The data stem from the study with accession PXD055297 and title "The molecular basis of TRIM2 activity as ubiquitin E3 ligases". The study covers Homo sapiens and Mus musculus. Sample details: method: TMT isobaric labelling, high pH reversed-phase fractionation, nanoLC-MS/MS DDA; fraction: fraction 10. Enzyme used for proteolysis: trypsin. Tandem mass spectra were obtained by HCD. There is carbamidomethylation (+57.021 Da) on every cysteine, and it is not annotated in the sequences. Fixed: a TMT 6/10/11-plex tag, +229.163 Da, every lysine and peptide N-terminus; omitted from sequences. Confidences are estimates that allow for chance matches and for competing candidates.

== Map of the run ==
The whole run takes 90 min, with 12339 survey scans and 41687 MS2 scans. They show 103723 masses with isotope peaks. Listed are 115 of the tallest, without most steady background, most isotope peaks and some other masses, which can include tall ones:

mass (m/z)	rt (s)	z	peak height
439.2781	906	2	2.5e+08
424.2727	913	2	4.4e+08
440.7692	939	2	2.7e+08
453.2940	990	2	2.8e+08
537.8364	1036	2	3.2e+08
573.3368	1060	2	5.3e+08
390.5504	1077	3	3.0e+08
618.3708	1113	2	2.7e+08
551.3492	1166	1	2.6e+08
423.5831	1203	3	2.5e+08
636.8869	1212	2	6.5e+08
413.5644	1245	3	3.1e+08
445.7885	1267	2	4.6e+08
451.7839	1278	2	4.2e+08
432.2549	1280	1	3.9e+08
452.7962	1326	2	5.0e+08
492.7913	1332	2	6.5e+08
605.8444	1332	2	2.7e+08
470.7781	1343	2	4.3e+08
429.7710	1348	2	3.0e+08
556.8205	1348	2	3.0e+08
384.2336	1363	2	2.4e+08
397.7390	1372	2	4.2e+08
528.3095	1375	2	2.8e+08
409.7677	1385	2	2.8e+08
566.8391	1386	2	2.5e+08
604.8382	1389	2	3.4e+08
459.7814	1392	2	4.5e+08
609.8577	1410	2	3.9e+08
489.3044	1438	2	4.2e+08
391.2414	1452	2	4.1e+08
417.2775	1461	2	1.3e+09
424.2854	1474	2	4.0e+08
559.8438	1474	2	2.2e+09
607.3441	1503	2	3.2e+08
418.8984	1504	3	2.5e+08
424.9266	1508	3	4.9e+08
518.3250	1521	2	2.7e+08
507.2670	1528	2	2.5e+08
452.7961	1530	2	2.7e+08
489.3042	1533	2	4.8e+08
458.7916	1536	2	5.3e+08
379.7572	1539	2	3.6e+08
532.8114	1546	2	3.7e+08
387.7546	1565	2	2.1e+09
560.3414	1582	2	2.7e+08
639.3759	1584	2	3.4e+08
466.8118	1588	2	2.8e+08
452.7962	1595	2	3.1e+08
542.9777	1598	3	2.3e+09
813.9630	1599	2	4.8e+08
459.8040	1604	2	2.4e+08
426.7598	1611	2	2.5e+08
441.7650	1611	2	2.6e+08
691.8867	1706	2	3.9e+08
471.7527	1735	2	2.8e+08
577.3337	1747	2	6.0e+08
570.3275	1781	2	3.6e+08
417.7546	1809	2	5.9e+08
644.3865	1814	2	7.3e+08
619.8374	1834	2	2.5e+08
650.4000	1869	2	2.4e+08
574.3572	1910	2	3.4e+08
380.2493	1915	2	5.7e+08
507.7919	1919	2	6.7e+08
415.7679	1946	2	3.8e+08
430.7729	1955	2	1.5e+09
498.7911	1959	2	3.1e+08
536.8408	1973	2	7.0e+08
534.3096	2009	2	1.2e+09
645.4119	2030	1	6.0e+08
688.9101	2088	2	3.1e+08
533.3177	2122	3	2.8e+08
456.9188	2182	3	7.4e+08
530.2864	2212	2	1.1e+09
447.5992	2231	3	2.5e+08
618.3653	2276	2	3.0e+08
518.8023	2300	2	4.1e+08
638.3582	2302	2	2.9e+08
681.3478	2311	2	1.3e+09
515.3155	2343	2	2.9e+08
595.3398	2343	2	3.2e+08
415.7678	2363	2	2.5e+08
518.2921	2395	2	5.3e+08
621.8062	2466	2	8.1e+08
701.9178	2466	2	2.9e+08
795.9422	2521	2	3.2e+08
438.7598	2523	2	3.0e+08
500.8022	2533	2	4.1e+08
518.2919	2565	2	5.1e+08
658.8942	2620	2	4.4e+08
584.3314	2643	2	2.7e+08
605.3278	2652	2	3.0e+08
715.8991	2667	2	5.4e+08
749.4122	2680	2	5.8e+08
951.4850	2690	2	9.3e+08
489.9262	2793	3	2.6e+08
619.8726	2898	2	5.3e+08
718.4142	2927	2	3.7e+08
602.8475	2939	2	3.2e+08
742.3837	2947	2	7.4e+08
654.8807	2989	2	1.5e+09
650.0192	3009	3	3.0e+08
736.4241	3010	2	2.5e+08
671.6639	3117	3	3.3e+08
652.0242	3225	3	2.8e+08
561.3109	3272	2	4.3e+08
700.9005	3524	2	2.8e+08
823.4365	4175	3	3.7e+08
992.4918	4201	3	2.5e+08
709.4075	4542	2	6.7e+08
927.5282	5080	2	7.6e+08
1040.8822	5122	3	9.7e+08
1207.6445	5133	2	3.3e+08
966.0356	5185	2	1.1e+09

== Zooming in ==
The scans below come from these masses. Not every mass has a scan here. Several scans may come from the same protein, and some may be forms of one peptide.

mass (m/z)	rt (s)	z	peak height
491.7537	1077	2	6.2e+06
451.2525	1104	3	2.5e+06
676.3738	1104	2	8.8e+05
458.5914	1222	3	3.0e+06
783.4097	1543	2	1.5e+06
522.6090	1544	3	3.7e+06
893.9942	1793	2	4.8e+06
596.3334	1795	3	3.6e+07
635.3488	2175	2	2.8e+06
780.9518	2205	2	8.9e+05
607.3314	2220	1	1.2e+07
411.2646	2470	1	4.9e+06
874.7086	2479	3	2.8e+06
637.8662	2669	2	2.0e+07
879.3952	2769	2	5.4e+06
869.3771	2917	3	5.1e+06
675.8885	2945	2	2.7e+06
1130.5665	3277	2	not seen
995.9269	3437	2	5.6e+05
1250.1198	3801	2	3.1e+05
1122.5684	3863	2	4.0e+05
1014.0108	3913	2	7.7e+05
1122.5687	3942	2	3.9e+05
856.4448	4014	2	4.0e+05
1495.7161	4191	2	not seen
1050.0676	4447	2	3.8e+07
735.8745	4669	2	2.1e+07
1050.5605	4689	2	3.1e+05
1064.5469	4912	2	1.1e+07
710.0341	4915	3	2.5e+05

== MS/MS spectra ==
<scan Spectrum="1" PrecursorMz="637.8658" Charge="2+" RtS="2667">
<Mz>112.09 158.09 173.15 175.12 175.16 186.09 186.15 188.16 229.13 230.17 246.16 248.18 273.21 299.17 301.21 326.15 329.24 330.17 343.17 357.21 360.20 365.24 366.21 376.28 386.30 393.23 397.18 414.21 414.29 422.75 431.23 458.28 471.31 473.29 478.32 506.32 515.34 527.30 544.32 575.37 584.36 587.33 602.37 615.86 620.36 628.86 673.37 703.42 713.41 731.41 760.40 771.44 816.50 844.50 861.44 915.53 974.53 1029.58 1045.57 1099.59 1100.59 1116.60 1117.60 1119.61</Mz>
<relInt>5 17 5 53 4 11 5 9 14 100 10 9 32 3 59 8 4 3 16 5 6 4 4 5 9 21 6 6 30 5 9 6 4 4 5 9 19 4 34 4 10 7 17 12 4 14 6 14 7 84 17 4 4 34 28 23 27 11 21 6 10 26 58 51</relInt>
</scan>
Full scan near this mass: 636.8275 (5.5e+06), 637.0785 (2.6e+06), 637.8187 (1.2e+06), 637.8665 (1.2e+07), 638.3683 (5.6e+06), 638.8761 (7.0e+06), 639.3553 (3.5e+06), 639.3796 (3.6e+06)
Ions assigned:
175.12  y1 +R
246.16  y2 +A
360.20  y3 +N
431.23  y4 +A
544.32  y5 +L
673.37  y6 +E
760.40  y7 +S
861.44  y8 +T
974.53  y9 +L
301.21  b1 +A
414.29  b2 +L
515.34  b3 +T
602.37  b4 +S
731.41  b5 +E
844.50  b6 +L
915.53  b7 +A
1029.58  b8 +N
158.09  y1-NH3
229.13  y2-NH3
343.17  y3-NH3
414.21  y4-NH3
527.30  y5-NH3
584.36  b4-H2O
713.41  b5-H2O
273.21  a1
386.30  a2
703.42  a5
816.50  a6
628.86  parent-H2O^2
186.09  internal AN
299.17  internal LAN
330.17  internal SEL
112.09  immonium R-NH3
230.17  tag ion
Sequences that fit:
1) ALTSELANAR [0.99]
From: Moesin (Msn, P26041)

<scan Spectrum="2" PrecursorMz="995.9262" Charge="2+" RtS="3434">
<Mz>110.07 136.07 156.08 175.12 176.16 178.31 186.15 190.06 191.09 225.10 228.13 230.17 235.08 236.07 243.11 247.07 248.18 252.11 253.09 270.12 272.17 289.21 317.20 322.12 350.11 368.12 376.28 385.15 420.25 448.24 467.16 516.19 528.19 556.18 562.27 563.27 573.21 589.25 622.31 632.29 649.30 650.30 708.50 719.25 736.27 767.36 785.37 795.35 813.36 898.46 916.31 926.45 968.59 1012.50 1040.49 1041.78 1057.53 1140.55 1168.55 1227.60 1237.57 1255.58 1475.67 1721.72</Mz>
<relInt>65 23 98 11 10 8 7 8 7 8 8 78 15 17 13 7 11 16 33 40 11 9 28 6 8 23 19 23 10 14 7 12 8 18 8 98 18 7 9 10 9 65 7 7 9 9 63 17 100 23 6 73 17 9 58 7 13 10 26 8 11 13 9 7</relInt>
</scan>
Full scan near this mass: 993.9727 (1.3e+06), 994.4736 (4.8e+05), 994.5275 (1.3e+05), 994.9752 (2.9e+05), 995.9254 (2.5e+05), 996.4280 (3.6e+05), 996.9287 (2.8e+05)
Ions assigned:
156.08  y1 +H
270.12  y2 +N
385.15  y3 +D
516.19  y4 +M
573.21  y5 +G
736.27  y6 +Y
317.20  b1 +S
448.24  b2 +M
563.27  b3 +D
650.30  b4 +S
813.36  b5 +Y
926.45  b6 +L
1040.49  b7 +N
1168.55  b8 +Q
1255.58  b9 +S
1475.67  b11 +YG
1721.72  b13 +MD
252.11  y2-H2O
253.09  y2-NH3
368.12  y3-NH3
556.18  y5-NH3
632.29  b4-H2O
795.35  b5-H2O
1237.57  b9-H2O
289.21  a1
420.25  a2
785.37  a5
898.46  a6
1012.50  a7
1140.55  a8
228.13  internal LN
243.11  internal NQ
247.07  internal MD
467.16  internal YGMD
110.07  immonium H
136.07  immonium Y
230.17  tag ion
Sequences that fit:
1) SMDSYLNQSYGMDNH [0.99]
From: DBIRD complex subunit ZNF326 (Znf326, O88291)

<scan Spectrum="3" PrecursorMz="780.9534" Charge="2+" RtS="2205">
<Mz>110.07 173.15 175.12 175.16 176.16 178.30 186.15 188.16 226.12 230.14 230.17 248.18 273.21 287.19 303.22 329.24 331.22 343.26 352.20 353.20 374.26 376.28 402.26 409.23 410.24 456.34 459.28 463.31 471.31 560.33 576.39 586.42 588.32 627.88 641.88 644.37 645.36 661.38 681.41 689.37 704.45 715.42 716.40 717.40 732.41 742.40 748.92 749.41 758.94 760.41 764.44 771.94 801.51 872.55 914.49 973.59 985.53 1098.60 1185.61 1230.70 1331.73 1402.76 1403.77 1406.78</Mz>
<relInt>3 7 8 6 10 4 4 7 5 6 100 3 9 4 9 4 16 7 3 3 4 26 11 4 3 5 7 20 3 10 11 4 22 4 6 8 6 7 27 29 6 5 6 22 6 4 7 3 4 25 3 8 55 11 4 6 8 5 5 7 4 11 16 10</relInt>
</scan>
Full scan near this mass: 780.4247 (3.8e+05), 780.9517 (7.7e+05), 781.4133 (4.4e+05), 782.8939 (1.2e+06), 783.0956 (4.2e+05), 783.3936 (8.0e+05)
Ions assigned:
376.28  y1 +K
463.31  y2 +S
576.39  y3 +L
704.45  y5 +GA
801.51  y6 +P
872.55  y7 +A
973.59  y8 +T
1230.70  y11 +AGE
331.22  b1 +T
402.26  b2 +A
459.28  b3 +G
588.32  b4 +E
689.37  b5 +T
760.41  b6 +A
914.49  b8 +PG
985.53  b9 +A
1098.60  b10 +L
742.40  b6-H2O
303.22  a1
374.26  a2
560.33  a4
661.38  a5
732.41  a6
226.12  internal APG
230.17  tag ion
Sequences that fit:
1) TAGETAPGALSK [0.99]
From: Basic immunoglobulin-like variable motif-containing protein (Bivm, Q8CBX9)

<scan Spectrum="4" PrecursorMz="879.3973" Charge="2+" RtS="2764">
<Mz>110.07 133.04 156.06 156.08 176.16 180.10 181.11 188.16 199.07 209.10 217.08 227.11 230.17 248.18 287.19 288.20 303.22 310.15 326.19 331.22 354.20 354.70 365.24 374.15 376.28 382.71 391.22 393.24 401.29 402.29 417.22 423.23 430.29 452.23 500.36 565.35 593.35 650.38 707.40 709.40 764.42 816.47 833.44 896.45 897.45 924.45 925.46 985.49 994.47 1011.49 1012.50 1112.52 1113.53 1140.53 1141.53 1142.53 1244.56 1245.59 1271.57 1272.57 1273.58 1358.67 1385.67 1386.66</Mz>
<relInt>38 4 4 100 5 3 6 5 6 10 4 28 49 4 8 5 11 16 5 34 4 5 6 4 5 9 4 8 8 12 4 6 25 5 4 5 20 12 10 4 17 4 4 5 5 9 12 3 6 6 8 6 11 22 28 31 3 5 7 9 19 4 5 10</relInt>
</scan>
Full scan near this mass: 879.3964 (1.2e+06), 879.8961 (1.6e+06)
Ions assigned:
156.08  y1 +H
227.11  y2 +A
374.15  y3 +M(ox)
331.22  b1 +T
430.29  b2 +V
593.35  b3 +Y
650.38  b4 +G
707.40  b5 +G
764.42  b6 +G
924.45  b7 +C
1011.49  b8 +S
1140.53  b9 +E
1271.57  b10 +M
209.10  y2-H2O
310.15  y3-CH4SO
423.23  y4-CH4SO
303.22  a1
402.29  a2
896.45  a7
1112.52  a9
199.07  internal SE-H2O
217.08  internal SE
110.07  immonium H
133.04  immonium C(cam)
230.17  tag ion
897.45  a7 13C
1012.50  b8 13C
1141.53  b9 13C
1142.53  b9 13C2
1272.57  b10 13C
Sequences that fit:
1) TVYGGGCSEMLM(ox)AH [0.98]
From: T-complex protein 1 subunit beta (Cct2, P80314)

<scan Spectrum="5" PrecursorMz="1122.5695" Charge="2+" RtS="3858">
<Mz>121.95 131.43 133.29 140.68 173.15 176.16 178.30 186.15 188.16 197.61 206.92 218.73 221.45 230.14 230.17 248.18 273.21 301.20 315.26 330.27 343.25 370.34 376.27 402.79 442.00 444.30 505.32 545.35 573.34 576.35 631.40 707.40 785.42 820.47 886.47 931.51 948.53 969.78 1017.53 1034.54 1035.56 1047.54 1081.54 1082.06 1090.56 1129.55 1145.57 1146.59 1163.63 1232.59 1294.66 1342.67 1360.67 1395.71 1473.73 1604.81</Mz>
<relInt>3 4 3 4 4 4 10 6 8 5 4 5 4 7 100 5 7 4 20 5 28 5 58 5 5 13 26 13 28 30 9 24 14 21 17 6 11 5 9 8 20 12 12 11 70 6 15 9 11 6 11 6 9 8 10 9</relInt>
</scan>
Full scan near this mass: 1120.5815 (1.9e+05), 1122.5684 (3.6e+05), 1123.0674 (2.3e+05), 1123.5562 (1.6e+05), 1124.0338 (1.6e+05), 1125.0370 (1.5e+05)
Ions assigned:
376.27  y1 +K
505.32  y2 +E
576.35  y3 +A
707.40  y4 +M
820.47  y5 +L
948.53  y6 +Q
1035.56  y7 +S
1163.63  y8 +Q
1294.66  y9 +M
1395.71  y10 +T
343.25  b1 +L
444.30  b2 +T
573.34  b3 +E
931.51  y6-NH3
1146.59  y8-NH3
785.42  b5-CH4SO
886.47  b6-CH4SO
1145.57  b8-CH4SO
1473.73  b11-CH4SO
315.26  a1
545.35  a3
1090.56  parent-CH4SO^2
230.17  tag ion
Sequences that fit:
1) LTEM(ox)ETMQSQLMAEK [0.99]
From: Myosin-9 (Myh9, Q8VDD5)

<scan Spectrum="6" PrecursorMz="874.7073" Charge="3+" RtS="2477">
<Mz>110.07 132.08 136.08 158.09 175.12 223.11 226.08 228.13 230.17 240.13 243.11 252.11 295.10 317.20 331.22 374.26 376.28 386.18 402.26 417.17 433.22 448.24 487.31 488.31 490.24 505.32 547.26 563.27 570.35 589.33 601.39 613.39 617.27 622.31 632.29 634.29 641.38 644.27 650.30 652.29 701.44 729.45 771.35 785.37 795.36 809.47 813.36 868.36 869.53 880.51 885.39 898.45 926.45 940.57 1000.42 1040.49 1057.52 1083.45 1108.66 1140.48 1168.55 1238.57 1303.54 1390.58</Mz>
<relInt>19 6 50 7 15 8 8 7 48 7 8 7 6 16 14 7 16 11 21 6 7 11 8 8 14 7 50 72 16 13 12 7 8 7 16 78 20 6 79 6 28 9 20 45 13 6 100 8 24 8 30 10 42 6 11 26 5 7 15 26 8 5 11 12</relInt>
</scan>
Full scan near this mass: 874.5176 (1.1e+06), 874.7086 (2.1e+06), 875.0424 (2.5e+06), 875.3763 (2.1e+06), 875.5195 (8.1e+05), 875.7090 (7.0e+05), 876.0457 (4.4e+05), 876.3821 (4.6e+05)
Against scan 2, this peptide measures about 631.26 Da heavier. Recurring here: scan 2's b1, b2, b3, b4, b5, b6, b7 and b8.
Ions assigned:
175.12  y1 +R
433.22  y5
490.24  y6 +G
547.26  y7 +G
634.29  y8 +S
771.35  y9 +H
386.18  y9^2
885.39  y10 +N
1000.42  y11 +D
317.20  b1 +S
448.24  b2 +M
563.27  b3 +D
650.30  b4 +S
813.36  b5 +Y
926.45  b6 +L
1040.49  b7 +N
1168.55  b8 +Q
158.09  y1-NH3
617.27  y8-NH3
868.36  y10-NH3
1083.45  y12-CH4SO
1140.48  y13-CH4SO
1303.54  y14-CH4SO
1390.58  y15-CH4SO
632.29  b4-H2O
795.36  b5-H2O
622.31  a4
785.37  a5
898.45  a6
228.13  internal LN
243.11  internal NQ
252.11  internal NH
110.07  immonium H
136.08  immonium Y
230.17  tag ion
Sequences that fit:
1) SMDSYLNQSYGM(ox)DNHSGGGGGSR [0.99]
From: DBIRD complex subunit ZNF326 (Znf326, O88291)

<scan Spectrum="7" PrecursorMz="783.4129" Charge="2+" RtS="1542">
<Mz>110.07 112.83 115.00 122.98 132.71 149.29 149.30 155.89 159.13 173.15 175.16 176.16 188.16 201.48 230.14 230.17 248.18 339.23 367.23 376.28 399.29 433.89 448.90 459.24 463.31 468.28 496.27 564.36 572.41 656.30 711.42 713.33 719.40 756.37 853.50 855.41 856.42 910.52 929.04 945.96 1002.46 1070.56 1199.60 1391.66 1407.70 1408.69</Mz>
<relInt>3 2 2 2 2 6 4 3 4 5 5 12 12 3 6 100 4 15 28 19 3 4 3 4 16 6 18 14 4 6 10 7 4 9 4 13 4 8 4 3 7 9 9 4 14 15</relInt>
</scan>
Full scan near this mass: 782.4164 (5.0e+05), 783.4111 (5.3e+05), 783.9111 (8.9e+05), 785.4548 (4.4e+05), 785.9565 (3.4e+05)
Ions assigned:
376.28  y1 +K
463.31  y2 +S
564.36  y3 +T
711.42  y4 +F
853.50  y6 +AA
910.52  y7 +G
1070.56  y8 +C
1199.60  y9 +E
367.23  b1 +H
496.27  b2 +E
656.30  b3 +C
713.33  b4 +G
855.41  b6 +AA
1002.46  b7 +F
339.23  a1
468.28  a2
110.07  immonium H
230.17  tag ion
Sequences that fit:
1) HECGAAFTSK [0.99]
From: Cullin-4B (Cul4b, A2A432) (or a close relative)

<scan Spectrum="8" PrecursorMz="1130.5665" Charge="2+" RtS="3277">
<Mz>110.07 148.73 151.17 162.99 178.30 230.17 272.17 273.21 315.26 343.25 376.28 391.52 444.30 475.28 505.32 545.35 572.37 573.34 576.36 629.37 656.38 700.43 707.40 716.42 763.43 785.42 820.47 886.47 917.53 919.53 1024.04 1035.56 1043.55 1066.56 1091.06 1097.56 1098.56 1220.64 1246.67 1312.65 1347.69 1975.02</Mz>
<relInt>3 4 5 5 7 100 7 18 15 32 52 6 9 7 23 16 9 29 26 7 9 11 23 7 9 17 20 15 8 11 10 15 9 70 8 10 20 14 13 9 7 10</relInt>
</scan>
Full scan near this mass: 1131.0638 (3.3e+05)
Relative to scan 5, the neutral mass is about 15.99 Da heavier. Shared peaks include scan 5's b2, b3, y1, y2, y3, y4, y5 and y7.
Ions assigned:
376.28  y1 +K
505.32  y2 +E
576.36  y3 +A
707.40  y4 +M
820.47  y5 +L
1035.56  y7 +SQ
343.25  b1 +L
444.30  b2 +T
573.34  b3 +E
1246.67  y9-CH4SO
656.38  b4-CH4SO
785.42  b5-CH4SO
886.47  b6-CH4SO
315.26  a1
545.35  a3
1098.56  parent-CH4SO^2
230.17  tag ion
Sequences that fit:
1) LTEM(ox)ETM(ox)QSQLMAEK [0.99]
From: Myosin-9 (Myh9, Q8VDD5)

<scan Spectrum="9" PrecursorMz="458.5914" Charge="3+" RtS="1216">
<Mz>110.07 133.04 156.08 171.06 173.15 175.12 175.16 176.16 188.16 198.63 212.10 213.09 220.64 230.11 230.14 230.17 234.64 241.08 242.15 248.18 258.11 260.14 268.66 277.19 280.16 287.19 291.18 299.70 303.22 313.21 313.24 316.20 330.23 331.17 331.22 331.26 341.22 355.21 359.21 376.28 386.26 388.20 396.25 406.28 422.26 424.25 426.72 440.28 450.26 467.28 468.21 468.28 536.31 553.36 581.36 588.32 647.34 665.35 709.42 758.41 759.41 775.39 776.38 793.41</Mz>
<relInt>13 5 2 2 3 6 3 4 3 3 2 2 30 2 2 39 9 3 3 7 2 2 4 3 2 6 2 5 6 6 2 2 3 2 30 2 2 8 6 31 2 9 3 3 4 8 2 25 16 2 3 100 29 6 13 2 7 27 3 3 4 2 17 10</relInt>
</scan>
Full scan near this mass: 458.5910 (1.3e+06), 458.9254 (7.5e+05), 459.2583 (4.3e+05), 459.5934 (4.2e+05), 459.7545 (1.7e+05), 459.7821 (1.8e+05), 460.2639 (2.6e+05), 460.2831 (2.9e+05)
Ions assigned:
376.28  y1 +K
536.31  y2 +C
268.66  y2^2
665.35  y3 +E
793.41  y4 +Q
331.22  b1 +T
468.28  b2 +H
234.64  b2^2
581.36  b3 +I
291.18  b3^2
709.42  b4 +Q
355.21  b4^2
260.14  y2-NH3^2
647.34  y3-H2O
775.39  y4-H2O
776.38  y4-NH3
388.20  y4-H2O^2
303.22  a1
440.28  a2
553.36  a3
230.11  internal QE-CO
242.15  internal IQ
258.11  internal QE
110.07  immonium H
133.04  immonium C(cam)
230.17  tag ion
Sequences that fit:
1) THIQECK [0.99]
From: Mucolipin-1 (Mcoln1, Q99J21)

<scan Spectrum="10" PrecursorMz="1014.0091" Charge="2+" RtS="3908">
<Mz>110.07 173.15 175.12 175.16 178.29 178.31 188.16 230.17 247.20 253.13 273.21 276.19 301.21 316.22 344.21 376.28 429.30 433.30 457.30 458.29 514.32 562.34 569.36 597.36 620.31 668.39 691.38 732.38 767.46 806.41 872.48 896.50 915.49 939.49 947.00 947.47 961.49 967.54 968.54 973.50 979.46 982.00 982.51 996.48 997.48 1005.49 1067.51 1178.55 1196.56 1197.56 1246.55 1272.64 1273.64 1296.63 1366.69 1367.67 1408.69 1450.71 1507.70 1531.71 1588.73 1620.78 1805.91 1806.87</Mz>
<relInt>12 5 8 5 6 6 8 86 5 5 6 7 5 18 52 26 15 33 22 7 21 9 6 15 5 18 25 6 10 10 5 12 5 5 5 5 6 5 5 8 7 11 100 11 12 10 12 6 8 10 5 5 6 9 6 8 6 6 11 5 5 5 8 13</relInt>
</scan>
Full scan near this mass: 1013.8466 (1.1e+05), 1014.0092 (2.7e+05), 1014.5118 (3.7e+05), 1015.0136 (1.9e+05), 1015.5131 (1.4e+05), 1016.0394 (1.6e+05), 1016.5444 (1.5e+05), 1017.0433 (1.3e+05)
Ions assigned:
376.28  y1 +K
433.30  y2 +G
562.34  y3 +E
691.38  y4 +E
806.41  y5 +D
996.48  y6 +W(kyn)
1067.51  y7 +A
1196.56  y8 +E
1366.69  y10 +AV
344.21  b1 +N
457.30  b2 +L
514.32  b3 +G
732.38  b5 +M(ox)A
979.46  y6-NH3
1178.55  y8-H2O
597.36  b4-CH4SO
668.39  b5-CH4SO
767.46  b6-CH4SO
896.50  b7-CH4SO
967.54  b8-CH4SO
1272.64  b10-CH4SO
316.22  a1
429.30  a2
982.00  parent-CH4SO^2
1005.49  parent-NH3^2
230.17  tag ion
968.54  b8-CH4SO 13C
997.48  y6 13C
1197.56  y8 13C
1273.64  b10-CH4SO 13C
Sequences that fit:
1) NLGM(ox)AVEAW(kyn)DEEGK [0.90]
From: Acetoacetyl-CoA synthetase (Aacs, Q9D2R0)

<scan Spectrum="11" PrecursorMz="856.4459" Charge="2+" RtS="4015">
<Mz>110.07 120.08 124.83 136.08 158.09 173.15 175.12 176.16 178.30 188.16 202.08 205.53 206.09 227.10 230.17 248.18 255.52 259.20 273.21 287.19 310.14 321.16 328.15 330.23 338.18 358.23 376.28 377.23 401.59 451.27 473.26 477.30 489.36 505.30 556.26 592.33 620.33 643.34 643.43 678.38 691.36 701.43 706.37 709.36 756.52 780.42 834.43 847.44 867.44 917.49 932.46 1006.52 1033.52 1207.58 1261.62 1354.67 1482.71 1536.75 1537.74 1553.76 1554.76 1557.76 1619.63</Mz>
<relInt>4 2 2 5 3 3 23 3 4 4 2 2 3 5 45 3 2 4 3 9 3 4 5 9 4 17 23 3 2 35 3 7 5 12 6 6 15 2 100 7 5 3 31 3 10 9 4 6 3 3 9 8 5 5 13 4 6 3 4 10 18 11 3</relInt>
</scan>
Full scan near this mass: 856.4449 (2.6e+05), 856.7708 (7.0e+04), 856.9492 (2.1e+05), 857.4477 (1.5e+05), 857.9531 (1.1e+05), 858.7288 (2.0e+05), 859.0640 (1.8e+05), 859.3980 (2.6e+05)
Ions assigned:
175.12  y1 +R
338.18  y2 +Y
451.27  y3 +L
780.42  y6 +TLD
1006.52  y8 +PE
1207.58  y10 +SN
1354.67  y11 +F
287.19  b1 +G
358.23  b2 +A
505.30  b3 +F
592.33  b4 +S
706.37  b5 +N
932.46  b7 +PE
1033.52  b8 +T
1261.62  b10 +LD
158.09  y1-NH3
321.16  y2-NH3
259.20  a1
330.23  a2
477.30  a3
678.38  a5
847.44  parent-H2O^2
310.14  internal PET-H2O
328.15  internal PET
556.26  internal PETLD
120.08  immonium F
136.08  immonium Y
230.17  tag ion
Sequences that fit:
1) GAFSNPETLDLYR [0.99]
From: Acetoacetyl-CoA synthetase (Aacs, Q9D2R0)

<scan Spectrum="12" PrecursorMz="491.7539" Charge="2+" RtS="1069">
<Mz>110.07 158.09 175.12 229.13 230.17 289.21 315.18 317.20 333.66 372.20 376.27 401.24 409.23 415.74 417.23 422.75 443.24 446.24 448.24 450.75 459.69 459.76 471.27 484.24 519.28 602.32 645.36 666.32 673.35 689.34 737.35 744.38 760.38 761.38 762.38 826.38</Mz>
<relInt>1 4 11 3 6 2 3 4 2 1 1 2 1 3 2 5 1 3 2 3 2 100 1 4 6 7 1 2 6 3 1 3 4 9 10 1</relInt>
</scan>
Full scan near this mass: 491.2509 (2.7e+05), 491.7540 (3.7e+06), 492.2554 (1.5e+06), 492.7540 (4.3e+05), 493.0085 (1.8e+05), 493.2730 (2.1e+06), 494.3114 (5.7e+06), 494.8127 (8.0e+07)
Ions assigned:
175.12  y1 +R
317.20  b1 +S
448.24  b2 +M
519.28  b3 +A
666.32  b4 +M(ox)
737.35  b5 +A
158.09  y1-NH3
229.13  y2-NH3
471.27  y5-CH4SO
602.32  b4-CH4SO
673.35  b5-CH4SO
289.21  a1
459.76  parent-CH4SO^2
230.17  tag ion
Sequences that fit:
1) SMAM(ox)AAR [0.95]
From: Myosin-9 (Myh9, Q8VDD5)

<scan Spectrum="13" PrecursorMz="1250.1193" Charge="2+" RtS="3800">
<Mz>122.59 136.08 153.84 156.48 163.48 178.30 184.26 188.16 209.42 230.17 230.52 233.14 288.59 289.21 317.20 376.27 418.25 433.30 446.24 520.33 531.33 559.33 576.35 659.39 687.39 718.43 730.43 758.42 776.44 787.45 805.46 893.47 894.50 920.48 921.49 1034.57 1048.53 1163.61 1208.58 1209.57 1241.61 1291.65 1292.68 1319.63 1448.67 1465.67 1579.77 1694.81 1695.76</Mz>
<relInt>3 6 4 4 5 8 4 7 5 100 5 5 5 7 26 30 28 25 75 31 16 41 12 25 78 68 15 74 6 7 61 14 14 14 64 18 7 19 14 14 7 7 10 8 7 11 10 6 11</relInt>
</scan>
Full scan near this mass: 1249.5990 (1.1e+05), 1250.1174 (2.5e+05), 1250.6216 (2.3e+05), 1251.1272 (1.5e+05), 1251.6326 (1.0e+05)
Ions assigned:
376.27  y1 +K
433.30  y2 +G
520.33  y3 +S
718.43  y5 +PT
805.46  y6 +S
920.48  y7 +D
1208.58  y9 +CQ
1465.67  y11 +EQ
317.20  b1 +S
446.24  b2 +E
559.33  b3 +L
687.39  b4 +Q
758.42  b5 +A
921.49  b6 +Y
1034.57  b7 +I
1163.61  b8 +E
1579.77  b11 +QCQ
787.45  y6-H2O
289.21  a1
418.25  a2
531.33  a3
659.39  a4
730.43  a5
1241.61  parent-NH3^2
136.08  immonium Y
230.17  tag ion
Sequences that fit:
1) SELQAYIEQCQDSPTSGK [0.99]
From: Mucolipin-1 (Mcoln1, Q99J21)

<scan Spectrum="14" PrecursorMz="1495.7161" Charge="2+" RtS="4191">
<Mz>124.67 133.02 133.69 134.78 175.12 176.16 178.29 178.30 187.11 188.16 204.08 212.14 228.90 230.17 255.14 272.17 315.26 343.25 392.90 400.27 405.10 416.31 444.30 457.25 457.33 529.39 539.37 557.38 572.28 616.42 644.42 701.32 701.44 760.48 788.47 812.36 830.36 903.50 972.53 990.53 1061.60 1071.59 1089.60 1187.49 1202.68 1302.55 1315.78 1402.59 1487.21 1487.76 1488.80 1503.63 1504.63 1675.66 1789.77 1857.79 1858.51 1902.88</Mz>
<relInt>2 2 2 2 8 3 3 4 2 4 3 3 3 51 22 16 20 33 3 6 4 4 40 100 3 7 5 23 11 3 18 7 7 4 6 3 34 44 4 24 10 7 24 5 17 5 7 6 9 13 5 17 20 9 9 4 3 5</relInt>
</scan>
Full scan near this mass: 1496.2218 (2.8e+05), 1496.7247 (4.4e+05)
Ions assigned:
175.12  y1 +R
272.17  y2 +P
457.25  y4 +GQ
572.28  y5 +D
701.32  y6 +E
830.36  y7 +E
1187.49  y11
1402.59  y13 +TN
1503.63  y14 +T
343.25  b1 +L
444.30  b2 +T
557.38  b3 +L
644.42  b4 +S
701.44  b5 +G
788.47  b6 +S
903.50  b7 +D
990.53  b8 +S
1089.60  b9 +V
1202.68  b10 +I
1315.78  b11 +L
255.14  y2-NH3
539.37  b3-H2O
972.53  b8-H2O
1071.59  b9-H2O
315.26  a1
416.31  a2
529.39  a3
616.42  a4
1061.60  a9
1487.21  parent-NH3^2
187.11  internal SV
230.17  tag ion
1504.63  y14 13C
Sequences that fit:
1) LTLSGSDSVILGDTTNGANDEEDGQPR [0.99]
From: Serine incorporator 3 (Serinc3, Q9QZI9)

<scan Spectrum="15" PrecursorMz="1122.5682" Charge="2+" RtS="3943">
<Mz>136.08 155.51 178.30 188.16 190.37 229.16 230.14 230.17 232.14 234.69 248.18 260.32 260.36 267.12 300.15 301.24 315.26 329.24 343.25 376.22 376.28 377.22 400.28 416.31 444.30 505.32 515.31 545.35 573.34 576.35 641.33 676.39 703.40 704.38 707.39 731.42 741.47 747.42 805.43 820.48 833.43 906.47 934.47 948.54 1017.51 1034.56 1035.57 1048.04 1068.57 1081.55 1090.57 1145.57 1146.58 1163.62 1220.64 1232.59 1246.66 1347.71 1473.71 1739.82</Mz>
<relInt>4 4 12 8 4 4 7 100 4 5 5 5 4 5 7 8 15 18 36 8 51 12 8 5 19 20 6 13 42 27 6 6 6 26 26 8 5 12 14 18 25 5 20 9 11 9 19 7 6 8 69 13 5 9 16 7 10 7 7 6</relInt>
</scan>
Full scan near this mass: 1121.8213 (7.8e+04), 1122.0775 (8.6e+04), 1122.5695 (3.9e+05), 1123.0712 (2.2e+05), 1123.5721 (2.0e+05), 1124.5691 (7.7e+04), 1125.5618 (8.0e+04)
The same precursor as scan 5. A modification may sit on another residue here, which would move the fragments between the two sites. Recurring here: scan 5's y1, y2, y3, y4, y5, y6, y7 and y8.
Ions assigned:
376.28  y1 +K
505.32  y2 +E
576.35  y3 +A
707.39  y4 +M
820.48  y5 +L
948.54  y6 +Q
1035.57  y7 +S
1163.62  y8 +Q
343.25  b1 +L
444.30  b2 +T
573.34  b3 +E
704.38  b4 +M
833.43  b5 +E
934.47  b6 +T
1739.82  b13
1246.66  y9-CH4SO
1347.71  y10-CH4SO
1017.51  b7-CH4SO
1145.57  b8-CH4SO
315.26  a1
416.31  a2
545.35  a3
676.39  a4
805.43  a5
1090.57  parent-CH4SO^2
230.17  tag ion
Sequences that fit:
1) LTEMETM(ox)QSQLMAEK [0.99]
From: Myosin-9 (Myh9, Q8VDD5)

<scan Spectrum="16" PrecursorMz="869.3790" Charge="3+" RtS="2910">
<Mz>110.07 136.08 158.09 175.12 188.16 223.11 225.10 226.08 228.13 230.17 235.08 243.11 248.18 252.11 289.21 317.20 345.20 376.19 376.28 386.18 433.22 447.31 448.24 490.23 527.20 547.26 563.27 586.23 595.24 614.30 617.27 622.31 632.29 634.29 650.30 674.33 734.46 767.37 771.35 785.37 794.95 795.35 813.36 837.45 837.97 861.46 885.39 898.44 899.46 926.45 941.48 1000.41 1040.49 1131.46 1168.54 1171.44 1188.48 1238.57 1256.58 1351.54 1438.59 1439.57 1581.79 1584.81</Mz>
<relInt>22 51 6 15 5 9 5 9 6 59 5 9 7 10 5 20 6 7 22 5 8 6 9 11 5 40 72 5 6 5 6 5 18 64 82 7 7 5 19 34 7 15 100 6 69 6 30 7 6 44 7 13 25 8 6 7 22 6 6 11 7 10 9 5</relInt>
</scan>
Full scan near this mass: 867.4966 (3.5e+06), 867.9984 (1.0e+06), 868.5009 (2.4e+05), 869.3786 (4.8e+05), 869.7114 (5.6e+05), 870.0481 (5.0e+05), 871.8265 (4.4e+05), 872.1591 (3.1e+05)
Relative to scan 6, the neutral mass is about 15.98 Da lighter. Recurring here: scan 6's y5, y6, y7, y8, y9, y9^2, y10 and y11.
Ions assigned:
175.12  y1 +R
376.19  y4 +GGS
433.22  y5 +G
490.23  y6 +G
547.26  y7 +G
634.29  y8 +S
771.35  y9 +H
386.18  y9^2
885.39  y10 +N
1000.41  y11 +D
1131.46  y12 +M
1188.48  y13 +G
1351.54  y14 +Y
1438.59  y15 +S
317.20  b1 +S
448.24  b2 +M
563.27  b3 +D
650.30  b4 +S
813.36  b5 +Y
926.45  b6 +L
1040.49  b7 +N
1168.54  b8 +Q
158.09  y1-NH3
617.27  y8-NH3
1171.44  y13-NH3
586.23  y13-NH3^2
632.29  b4-H2O
795.35  b5-H2O
1238.57  b9-NH3
289.21  a1
622.31  a4
785.37  a5
225.10  internal HS
228.13  internal LN
243.11  internal NQ
252.11  internal NH
110.07  immonium H
136.08  immonium Y
230.17  tag ion
Sequences that fit:
1) SMDSYLNQSYGMDNHSGGGGGSR [0.99]
From: DBIRD complex subunit ZNF326 (Znf326, O88291)

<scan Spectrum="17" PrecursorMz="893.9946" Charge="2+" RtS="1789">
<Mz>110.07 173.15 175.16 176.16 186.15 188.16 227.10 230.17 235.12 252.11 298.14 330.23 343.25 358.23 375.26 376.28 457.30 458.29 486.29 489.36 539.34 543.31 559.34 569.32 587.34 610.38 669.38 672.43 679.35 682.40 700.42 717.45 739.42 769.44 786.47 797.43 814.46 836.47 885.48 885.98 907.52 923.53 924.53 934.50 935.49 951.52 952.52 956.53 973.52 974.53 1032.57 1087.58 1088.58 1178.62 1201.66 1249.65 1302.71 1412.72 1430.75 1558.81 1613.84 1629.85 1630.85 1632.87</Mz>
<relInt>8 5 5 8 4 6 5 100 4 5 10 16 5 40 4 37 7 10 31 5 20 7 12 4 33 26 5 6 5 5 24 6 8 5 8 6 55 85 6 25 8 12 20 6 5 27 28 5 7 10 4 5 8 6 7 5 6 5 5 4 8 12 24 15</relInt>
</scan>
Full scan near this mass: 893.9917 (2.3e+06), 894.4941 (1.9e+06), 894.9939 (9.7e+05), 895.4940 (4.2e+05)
Ions assigned:
376.28  y1 +K
539.34  y2 +Y
610.38  y3 +A
739.42  y4 +E
836.47  y5 +P
973.52  y6 +H
1087.58  y7 +N
358.23  b1 +Q
486.29  b2 +Q
587.34  b3 +T
700.42  b4 +L
814.46  b5 +N
951.52  b6 +H
569.32  b3-H2O
797.43  b5-NH3
934.50  b6-NH3
330.23  a1
458.29  a2
559.34  a3
672.43  a4
786.47  a5
923.53  a6
885.48  parent-NH3^2
227.10  internal PE
235.12  internal HP
252.11  internal NH
298.14  internal PEA
110.07  immonium H
230.17  tag ion
952.52  b6 13C
Sequences that fit:
1) QQTLNHPEAYK [0.99]
From: DBIRD complex subunit ZNF326 (Znf326, O88291)

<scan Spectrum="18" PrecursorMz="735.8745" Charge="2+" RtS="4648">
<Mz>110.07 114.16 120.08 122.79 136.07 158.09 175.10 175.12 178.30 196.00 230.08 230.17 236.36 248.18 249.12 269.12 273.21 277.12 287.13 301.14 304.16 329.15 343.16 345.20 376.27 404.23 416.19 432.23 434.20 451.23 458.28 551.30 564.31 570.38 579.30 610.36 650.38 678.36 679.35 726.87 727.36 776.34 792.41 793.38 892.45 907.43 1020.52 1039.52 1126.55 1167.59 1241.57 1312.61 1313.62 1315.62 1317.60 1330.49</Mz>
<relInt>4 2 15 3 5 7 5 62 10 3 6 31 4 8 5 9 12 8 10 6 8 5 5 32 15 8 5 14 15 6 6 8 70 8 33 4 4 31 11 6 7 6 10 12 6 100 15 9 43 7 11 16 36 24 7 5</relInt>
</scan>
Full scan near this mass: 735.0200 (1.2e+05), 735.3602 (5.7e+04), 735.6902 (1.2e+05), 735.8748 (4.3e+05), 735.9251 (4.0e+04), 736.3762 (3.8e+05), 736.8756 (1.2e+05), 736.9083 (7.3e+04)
Ions assigned:
175.12  y1 +R
304.16  y2 +E
451.23  y3 +F
564.31  y4 +I
679.35  y5 +D
792.41  b5
907.43  b6 +D
1020.52  b7 +I
1167.59  b8 +F
158.09  y1-NH3
287.13  y2-NH3
434.20  y3-NH3
726.87  parent-H2O^2
727.36  parent-NH3^2
249.12  internal FE-CO
277.12  internal FE
120.08  immonium F
230.17  tag ion
Sequences that fit:
1) MSMRGDIFER [0.99]
From: Neurolysin, mitochondrial (NLN, Q9BYT8, Homo sapiens)

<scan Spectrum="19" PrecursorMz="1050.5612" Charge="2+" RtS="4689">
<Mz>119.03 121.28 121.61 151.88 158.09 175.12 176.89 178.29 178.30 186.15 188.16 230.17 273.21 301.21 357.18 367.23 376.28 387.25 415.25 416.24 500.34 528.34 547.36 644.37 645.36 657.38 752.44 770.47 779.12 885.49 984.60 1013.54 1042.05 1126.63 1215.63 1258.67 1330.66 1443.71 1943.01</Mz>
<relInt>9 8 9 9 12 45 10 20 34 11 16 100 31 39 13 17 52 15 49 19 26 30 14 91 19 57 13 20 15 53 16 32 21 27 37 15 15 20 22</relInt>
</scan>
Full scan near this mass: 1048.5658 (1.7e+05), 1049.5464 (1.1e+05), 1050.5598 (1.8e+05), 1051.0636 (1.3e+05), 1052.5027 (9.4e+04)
Ions assigned:
175.12  y1 +R
644.37  y5
1215.63  y10
1330.66  y11 +D
301.21  b1 +A
415.25  b2 +N
528.34  b3 +L
657.38  b4 +Q(deam)
885.49  b6 +ID
1013.54  b7 +Q
1126.63  b8 +I
158.09  y1-NH3
273.21  a1
387.25  a2
500.34  a3
1042.05  parent-NH3^2
357.18  internal NLQ(deam)
230.17  tag ion
Sequences that fit:
1) ANLQ(deam)IDQINTDLNLER [0.98]
From: Myosin-9 (Myh9, Q8VDD5)

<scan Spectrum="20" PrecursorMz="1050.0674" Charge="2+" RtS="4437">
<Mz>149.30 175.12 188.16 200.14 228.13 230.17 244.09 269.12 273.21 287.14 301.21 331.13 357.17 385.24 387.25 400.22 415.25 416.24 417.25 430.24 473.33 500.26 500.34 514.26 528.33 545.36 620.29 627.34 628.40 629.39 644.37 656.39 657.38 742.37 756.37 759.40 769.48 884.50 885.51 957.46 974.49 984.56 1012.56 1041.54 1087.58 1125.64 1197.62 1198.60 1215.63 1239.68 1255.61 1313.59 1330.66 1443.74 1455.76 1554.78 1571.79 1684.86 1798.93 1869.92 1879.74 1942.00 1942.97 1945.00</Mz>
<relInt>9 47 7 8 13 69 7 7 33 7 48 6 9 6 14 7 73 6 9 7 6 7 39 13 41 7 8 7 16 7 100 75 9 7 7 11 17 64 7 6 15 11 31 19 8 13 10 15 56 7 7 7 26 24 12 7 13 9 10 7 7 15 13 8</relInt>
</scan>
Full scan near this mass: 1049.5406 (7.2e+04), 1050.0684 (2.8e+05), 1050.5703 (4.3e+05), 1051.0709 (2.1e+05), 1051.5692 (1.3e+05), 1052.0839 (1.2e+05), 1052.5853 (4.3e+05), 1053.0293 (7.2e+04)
Relative to scan 19, the neutral mass is about 0.99 Da lighter. The peaks in common include that scan's b1, b2, b3, y1, y5, y10 and y11. Moved by the same mass: that scan's b4 to 656.39, b6 to 884.50, b7 to 1012.56, b8 to 1125.64.
Ions assigned:
175.12  y1 +R
417.25  y3 +LE
644.37  y5 +LN
759.40  y6 +D
974.49  y8 +NT
1087.58  y9 +I
1215.63  y10 +Q
1330.66  y11 +D
1443.74  y12 +I
1571.79  y13 +Q
1798.93  y15 +NL
301.21  b1 +A
415.25  b2 +N
528.33  b3 +L
656.39  b4 +Q
769.48  b5 +I
884.50  b6 +D
1012.56  b7 +Q
1125.64  b8 +I
1239.68  b9 +N
1455.76  b11 +TD
287.14  y2-NH3
400.22  y3-NH3
514.26  y4-NH3
627.34  y5-NH3
742.37  y6-NH3
957.46  y8-NH3
1197.62  y10-H2O
1198.60  y10-NH3
1554.78  y13-NH3
273.21  a1
387.25  a2
500.34  a3
628.40  a4
984.56  a7
1041.54  parent-NH3^2
200.14  internal NL-CO
228.13  internal NL
244.09  internal DQ
331.13  internal NTD
357.17  internal QID
230.17  tag ion
Sequences that fit:
1) ANLQIDQINTDLNLER [0.99]
From: Myosin-9 (Myh9, Q8VDD5)

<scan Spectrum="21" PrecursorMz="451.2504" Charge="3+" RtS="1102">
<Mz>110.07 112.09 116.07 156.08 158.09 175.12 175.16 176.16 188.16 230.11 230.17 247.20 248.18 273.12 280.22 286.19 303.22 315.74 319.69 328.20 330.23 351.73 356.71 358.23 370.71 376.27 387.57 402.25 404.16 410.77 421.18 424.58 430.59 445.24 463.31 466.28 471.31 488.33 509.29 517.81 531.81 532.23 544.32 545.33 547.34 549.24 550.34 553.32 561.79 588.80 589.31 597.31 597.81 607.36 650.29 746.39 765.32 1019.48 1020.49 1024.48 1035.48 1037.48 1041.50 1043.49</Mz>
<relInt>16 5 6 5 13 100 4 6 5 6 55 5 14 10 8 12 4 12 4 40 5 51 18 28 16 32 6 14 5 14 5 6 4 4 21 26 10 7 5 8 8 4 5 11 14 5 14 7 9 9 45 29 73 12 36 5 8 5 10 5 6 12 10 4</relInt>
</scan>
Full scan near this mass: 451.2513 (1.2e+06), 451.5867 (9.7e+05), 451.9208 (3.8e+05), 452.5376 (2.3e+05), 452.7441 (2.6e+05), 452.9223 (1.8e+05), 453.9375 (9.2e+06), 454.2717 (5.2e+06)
Ions assigned:
175.12  y1 +R
421.18  y3 +MD
549.24  y4 +Q
650.29  y5 +T
765.32  y6 +D
351.73  b2^2 +KD
402.25  b3^2 +T
466.28  b4^2 +Q
531.81  b5^2 +M
589.31  b6^2 +D
158.09  y1-NH3
273.12  y2-NH3
404.16  y3-NH3
445.24  parent-H2O^3
112.09  immonium R-NH3
230.17  tag ion
Sequences that fit:
1) KDTQMDR [0.99]
From: Acetoacetyl-CoA synthetase (Aacs, Q9D2R0)

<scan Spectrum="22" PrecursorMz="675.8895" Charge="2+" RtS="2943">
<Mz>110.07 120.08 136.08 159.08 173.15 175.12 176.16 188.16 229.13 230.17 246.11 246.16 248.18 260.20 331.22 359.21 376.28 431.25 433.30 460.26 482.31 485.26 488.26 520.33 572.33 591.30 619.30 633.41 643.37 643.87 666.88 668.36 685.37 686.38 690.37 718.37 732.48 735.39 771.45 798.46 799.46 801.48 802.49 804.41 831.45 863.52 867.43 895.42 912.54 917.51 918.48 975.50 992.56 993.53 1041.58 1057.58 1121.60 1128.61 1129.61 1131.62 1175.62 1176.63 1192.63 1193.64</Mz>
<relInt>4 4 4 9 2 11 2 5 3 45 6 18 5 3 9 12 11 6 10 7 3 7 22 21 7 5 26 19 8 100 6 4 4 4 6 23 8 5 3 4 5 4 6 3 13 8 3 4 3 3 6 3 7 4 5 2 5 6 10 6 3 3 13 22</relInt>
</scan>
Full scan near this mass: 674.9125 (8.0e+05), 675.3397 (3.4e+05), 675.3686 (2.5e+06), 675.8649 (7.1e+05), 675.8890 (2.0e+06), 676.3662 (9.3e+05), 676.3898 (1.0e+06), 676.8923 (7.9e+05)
Ions assigned:
376.28  y1 +K
433.30  y2 +G
520.33  y3 +S
633.41  y4 +L
732.48  y5 +V
863.52  y6 +M
992.56  y7 +E
359.21  b1 +E
488.26  b2 +E
619.30  b3 +M
718.37  b4 +V
831.45  b5 +L
918.48  b6 +S
975.50  b7 +G
331.22  a1
460.26  a2
591.30  a3
690.37  a4
666.88  parent-H2O^2
230.17  tag ion
Sequences that fit:
1) EEMVLSGK [0.99]
From: Actin-related protein 6 (Actr6, Q9D864)

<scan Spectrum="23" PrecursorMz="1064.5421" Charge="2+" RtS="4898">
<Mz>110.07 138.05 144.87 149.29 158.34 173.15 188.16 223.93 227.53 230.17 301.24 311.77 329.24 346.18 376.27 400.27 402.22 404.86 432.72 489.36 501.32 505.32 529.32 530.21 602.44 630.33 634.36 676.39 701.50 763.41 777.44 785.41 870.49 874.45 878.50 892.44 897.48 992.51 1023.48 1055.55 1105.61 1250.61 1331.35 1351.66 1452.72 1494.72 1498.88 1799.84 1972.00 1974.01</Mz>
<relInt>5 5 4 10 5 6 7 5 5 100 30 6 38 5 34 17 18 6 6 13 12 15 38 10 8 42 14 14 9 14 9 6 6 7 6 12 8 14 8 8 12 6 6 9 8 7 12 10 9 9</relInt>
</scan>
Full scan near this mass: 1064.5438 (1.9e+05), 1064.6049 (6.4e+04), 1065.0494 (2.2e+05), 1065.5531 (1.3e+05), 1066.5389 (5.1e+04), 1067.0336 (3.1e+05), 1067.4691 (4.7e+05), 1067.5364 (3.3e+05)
Ions assigned:
376.27  y1 +K
505.32  y2 +E
634.36  y3 +E
763.41  y4 +E
892.44  y5 +E
1023.48  y6 +M
1250.61  y8 +NL
1351.66  y9 +T
1452.72  y10 +T
1799.84  y13 +AEF
329.24  b1 +V
400.27  b2 +A
529.32  b3 +E
676.39  b4 +F
777.44  b5 +T
992.51  b7 +TN
1105.61  b8 +L
1494.72  b11 +MEE
874.45  y5-H2O
301.24  a1
501.32  a3
1055.55  parent-H2O^2
230.17  tag ion
Sequences that fit:
1) VAEFTTNLMEEEEK [0.99]
From: Myosin-9 (Myh9, Q8VDD5)

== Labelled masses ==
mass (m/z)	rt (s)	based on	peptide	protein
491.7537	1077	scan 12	SMAM(ox)AAR	Myh9
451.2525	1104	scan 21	KDTQMDR	Aacs
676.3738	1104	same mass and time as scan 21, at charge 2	KDTQMDR	Aacs
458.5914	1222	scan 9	THIQECK	Mcoln1
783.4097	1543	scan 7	HECGAAFTSK	Cul4b (or a close relative)
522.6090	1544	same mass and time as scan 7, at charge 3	HECGAAFTSK	Cul4b (or a close relative)
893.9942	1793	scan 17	QQTLNHPEAYK	Znf326
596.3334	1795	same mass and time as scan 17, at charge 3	QQTLNHPEAYK	Znf326
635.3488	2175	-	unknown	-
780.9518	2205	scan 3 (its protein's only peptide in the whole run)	TAGETAPGALSK	Bivm (rests on one peptide)
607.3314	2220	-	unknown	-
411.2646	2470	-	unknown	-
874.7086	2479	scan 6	SMDSYLNQSYGM(ox)DNHSGGGGGSR	Znf326
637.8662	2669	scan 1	ALTSELANAR	Msn
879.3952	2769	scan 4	TVYGGGCSEMLM(ox)AH	Cct2
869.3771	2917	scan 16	SMDSYLNQSYGMDNHSGGGGGSR	Znf326
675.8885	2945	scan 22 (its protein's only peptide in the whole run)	EEMVLSGK	Actr6 (rests on one peptide)
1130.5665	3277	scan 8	LTEM(ox)ETM(ox)QSQLMAEK	Myh9
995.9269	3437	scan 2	SMDSYLNQSYGMDNH	Znf326
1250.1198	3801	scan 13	SELQAYIEQCQDSPTSGK	Mcoln1
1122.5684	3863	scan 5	LTEM(ox)ETMQSQLMAEK	Myh9
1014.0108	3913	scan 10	NLGM(ox)AVEAW(kyn)DEEGK	Aacs
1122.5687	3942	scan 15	LTEMETM(ox)QSQLMAEK	Myh9
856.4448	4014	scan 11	GAFSNPETLDLYR	Aacs
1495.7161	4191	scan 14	LTLSGSDSVILGDTTNGANDEEDGQPR	Serinc3
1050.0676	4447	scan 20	ANLQIDQINTDLNLER	Myh9
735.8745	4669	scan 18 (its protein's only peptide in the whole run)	MSMRGDIFER	NLN (rests on one peptide)
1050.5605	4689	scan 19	ANLQ(deam)IDQINTDLNLER	Myh9
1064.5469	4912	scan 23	VAEFTTNLMEEEEK	Myh9
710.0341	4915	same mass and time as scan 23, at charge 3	VAEFTTNLMEEEEK	Myh9

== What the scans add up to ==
- Scans 2, 6, 16 and 17: 3 peptides of DBIRD complex subunit ZNF326 (Znf326, O88291). These scans cover residues 48-70 and 373-383 of its 580 residues.
- Scans 5, 8, 12, 15, 19, 20 and 23: 4 peptides of Myosin-9 (Myh9, Q8VDD5). These scans cover residues 868-882, 1001-1014, 1606-1612 and 1755-1770 of its 1960 residues.
- Scans 9 and 13: 2 peptides of Mucolipin-1 (Mcoln1, Q99J21). These scans cover residues 279-285 and 535-552 of its 580 residues.
- Scans 10, 11 and 21: 3 peptides of Acetoacetyl-CoA synthetase (Aacs, Q9D2R0). These scans cover residues 25-31, 463-476 and 652-664 of its 672 residues.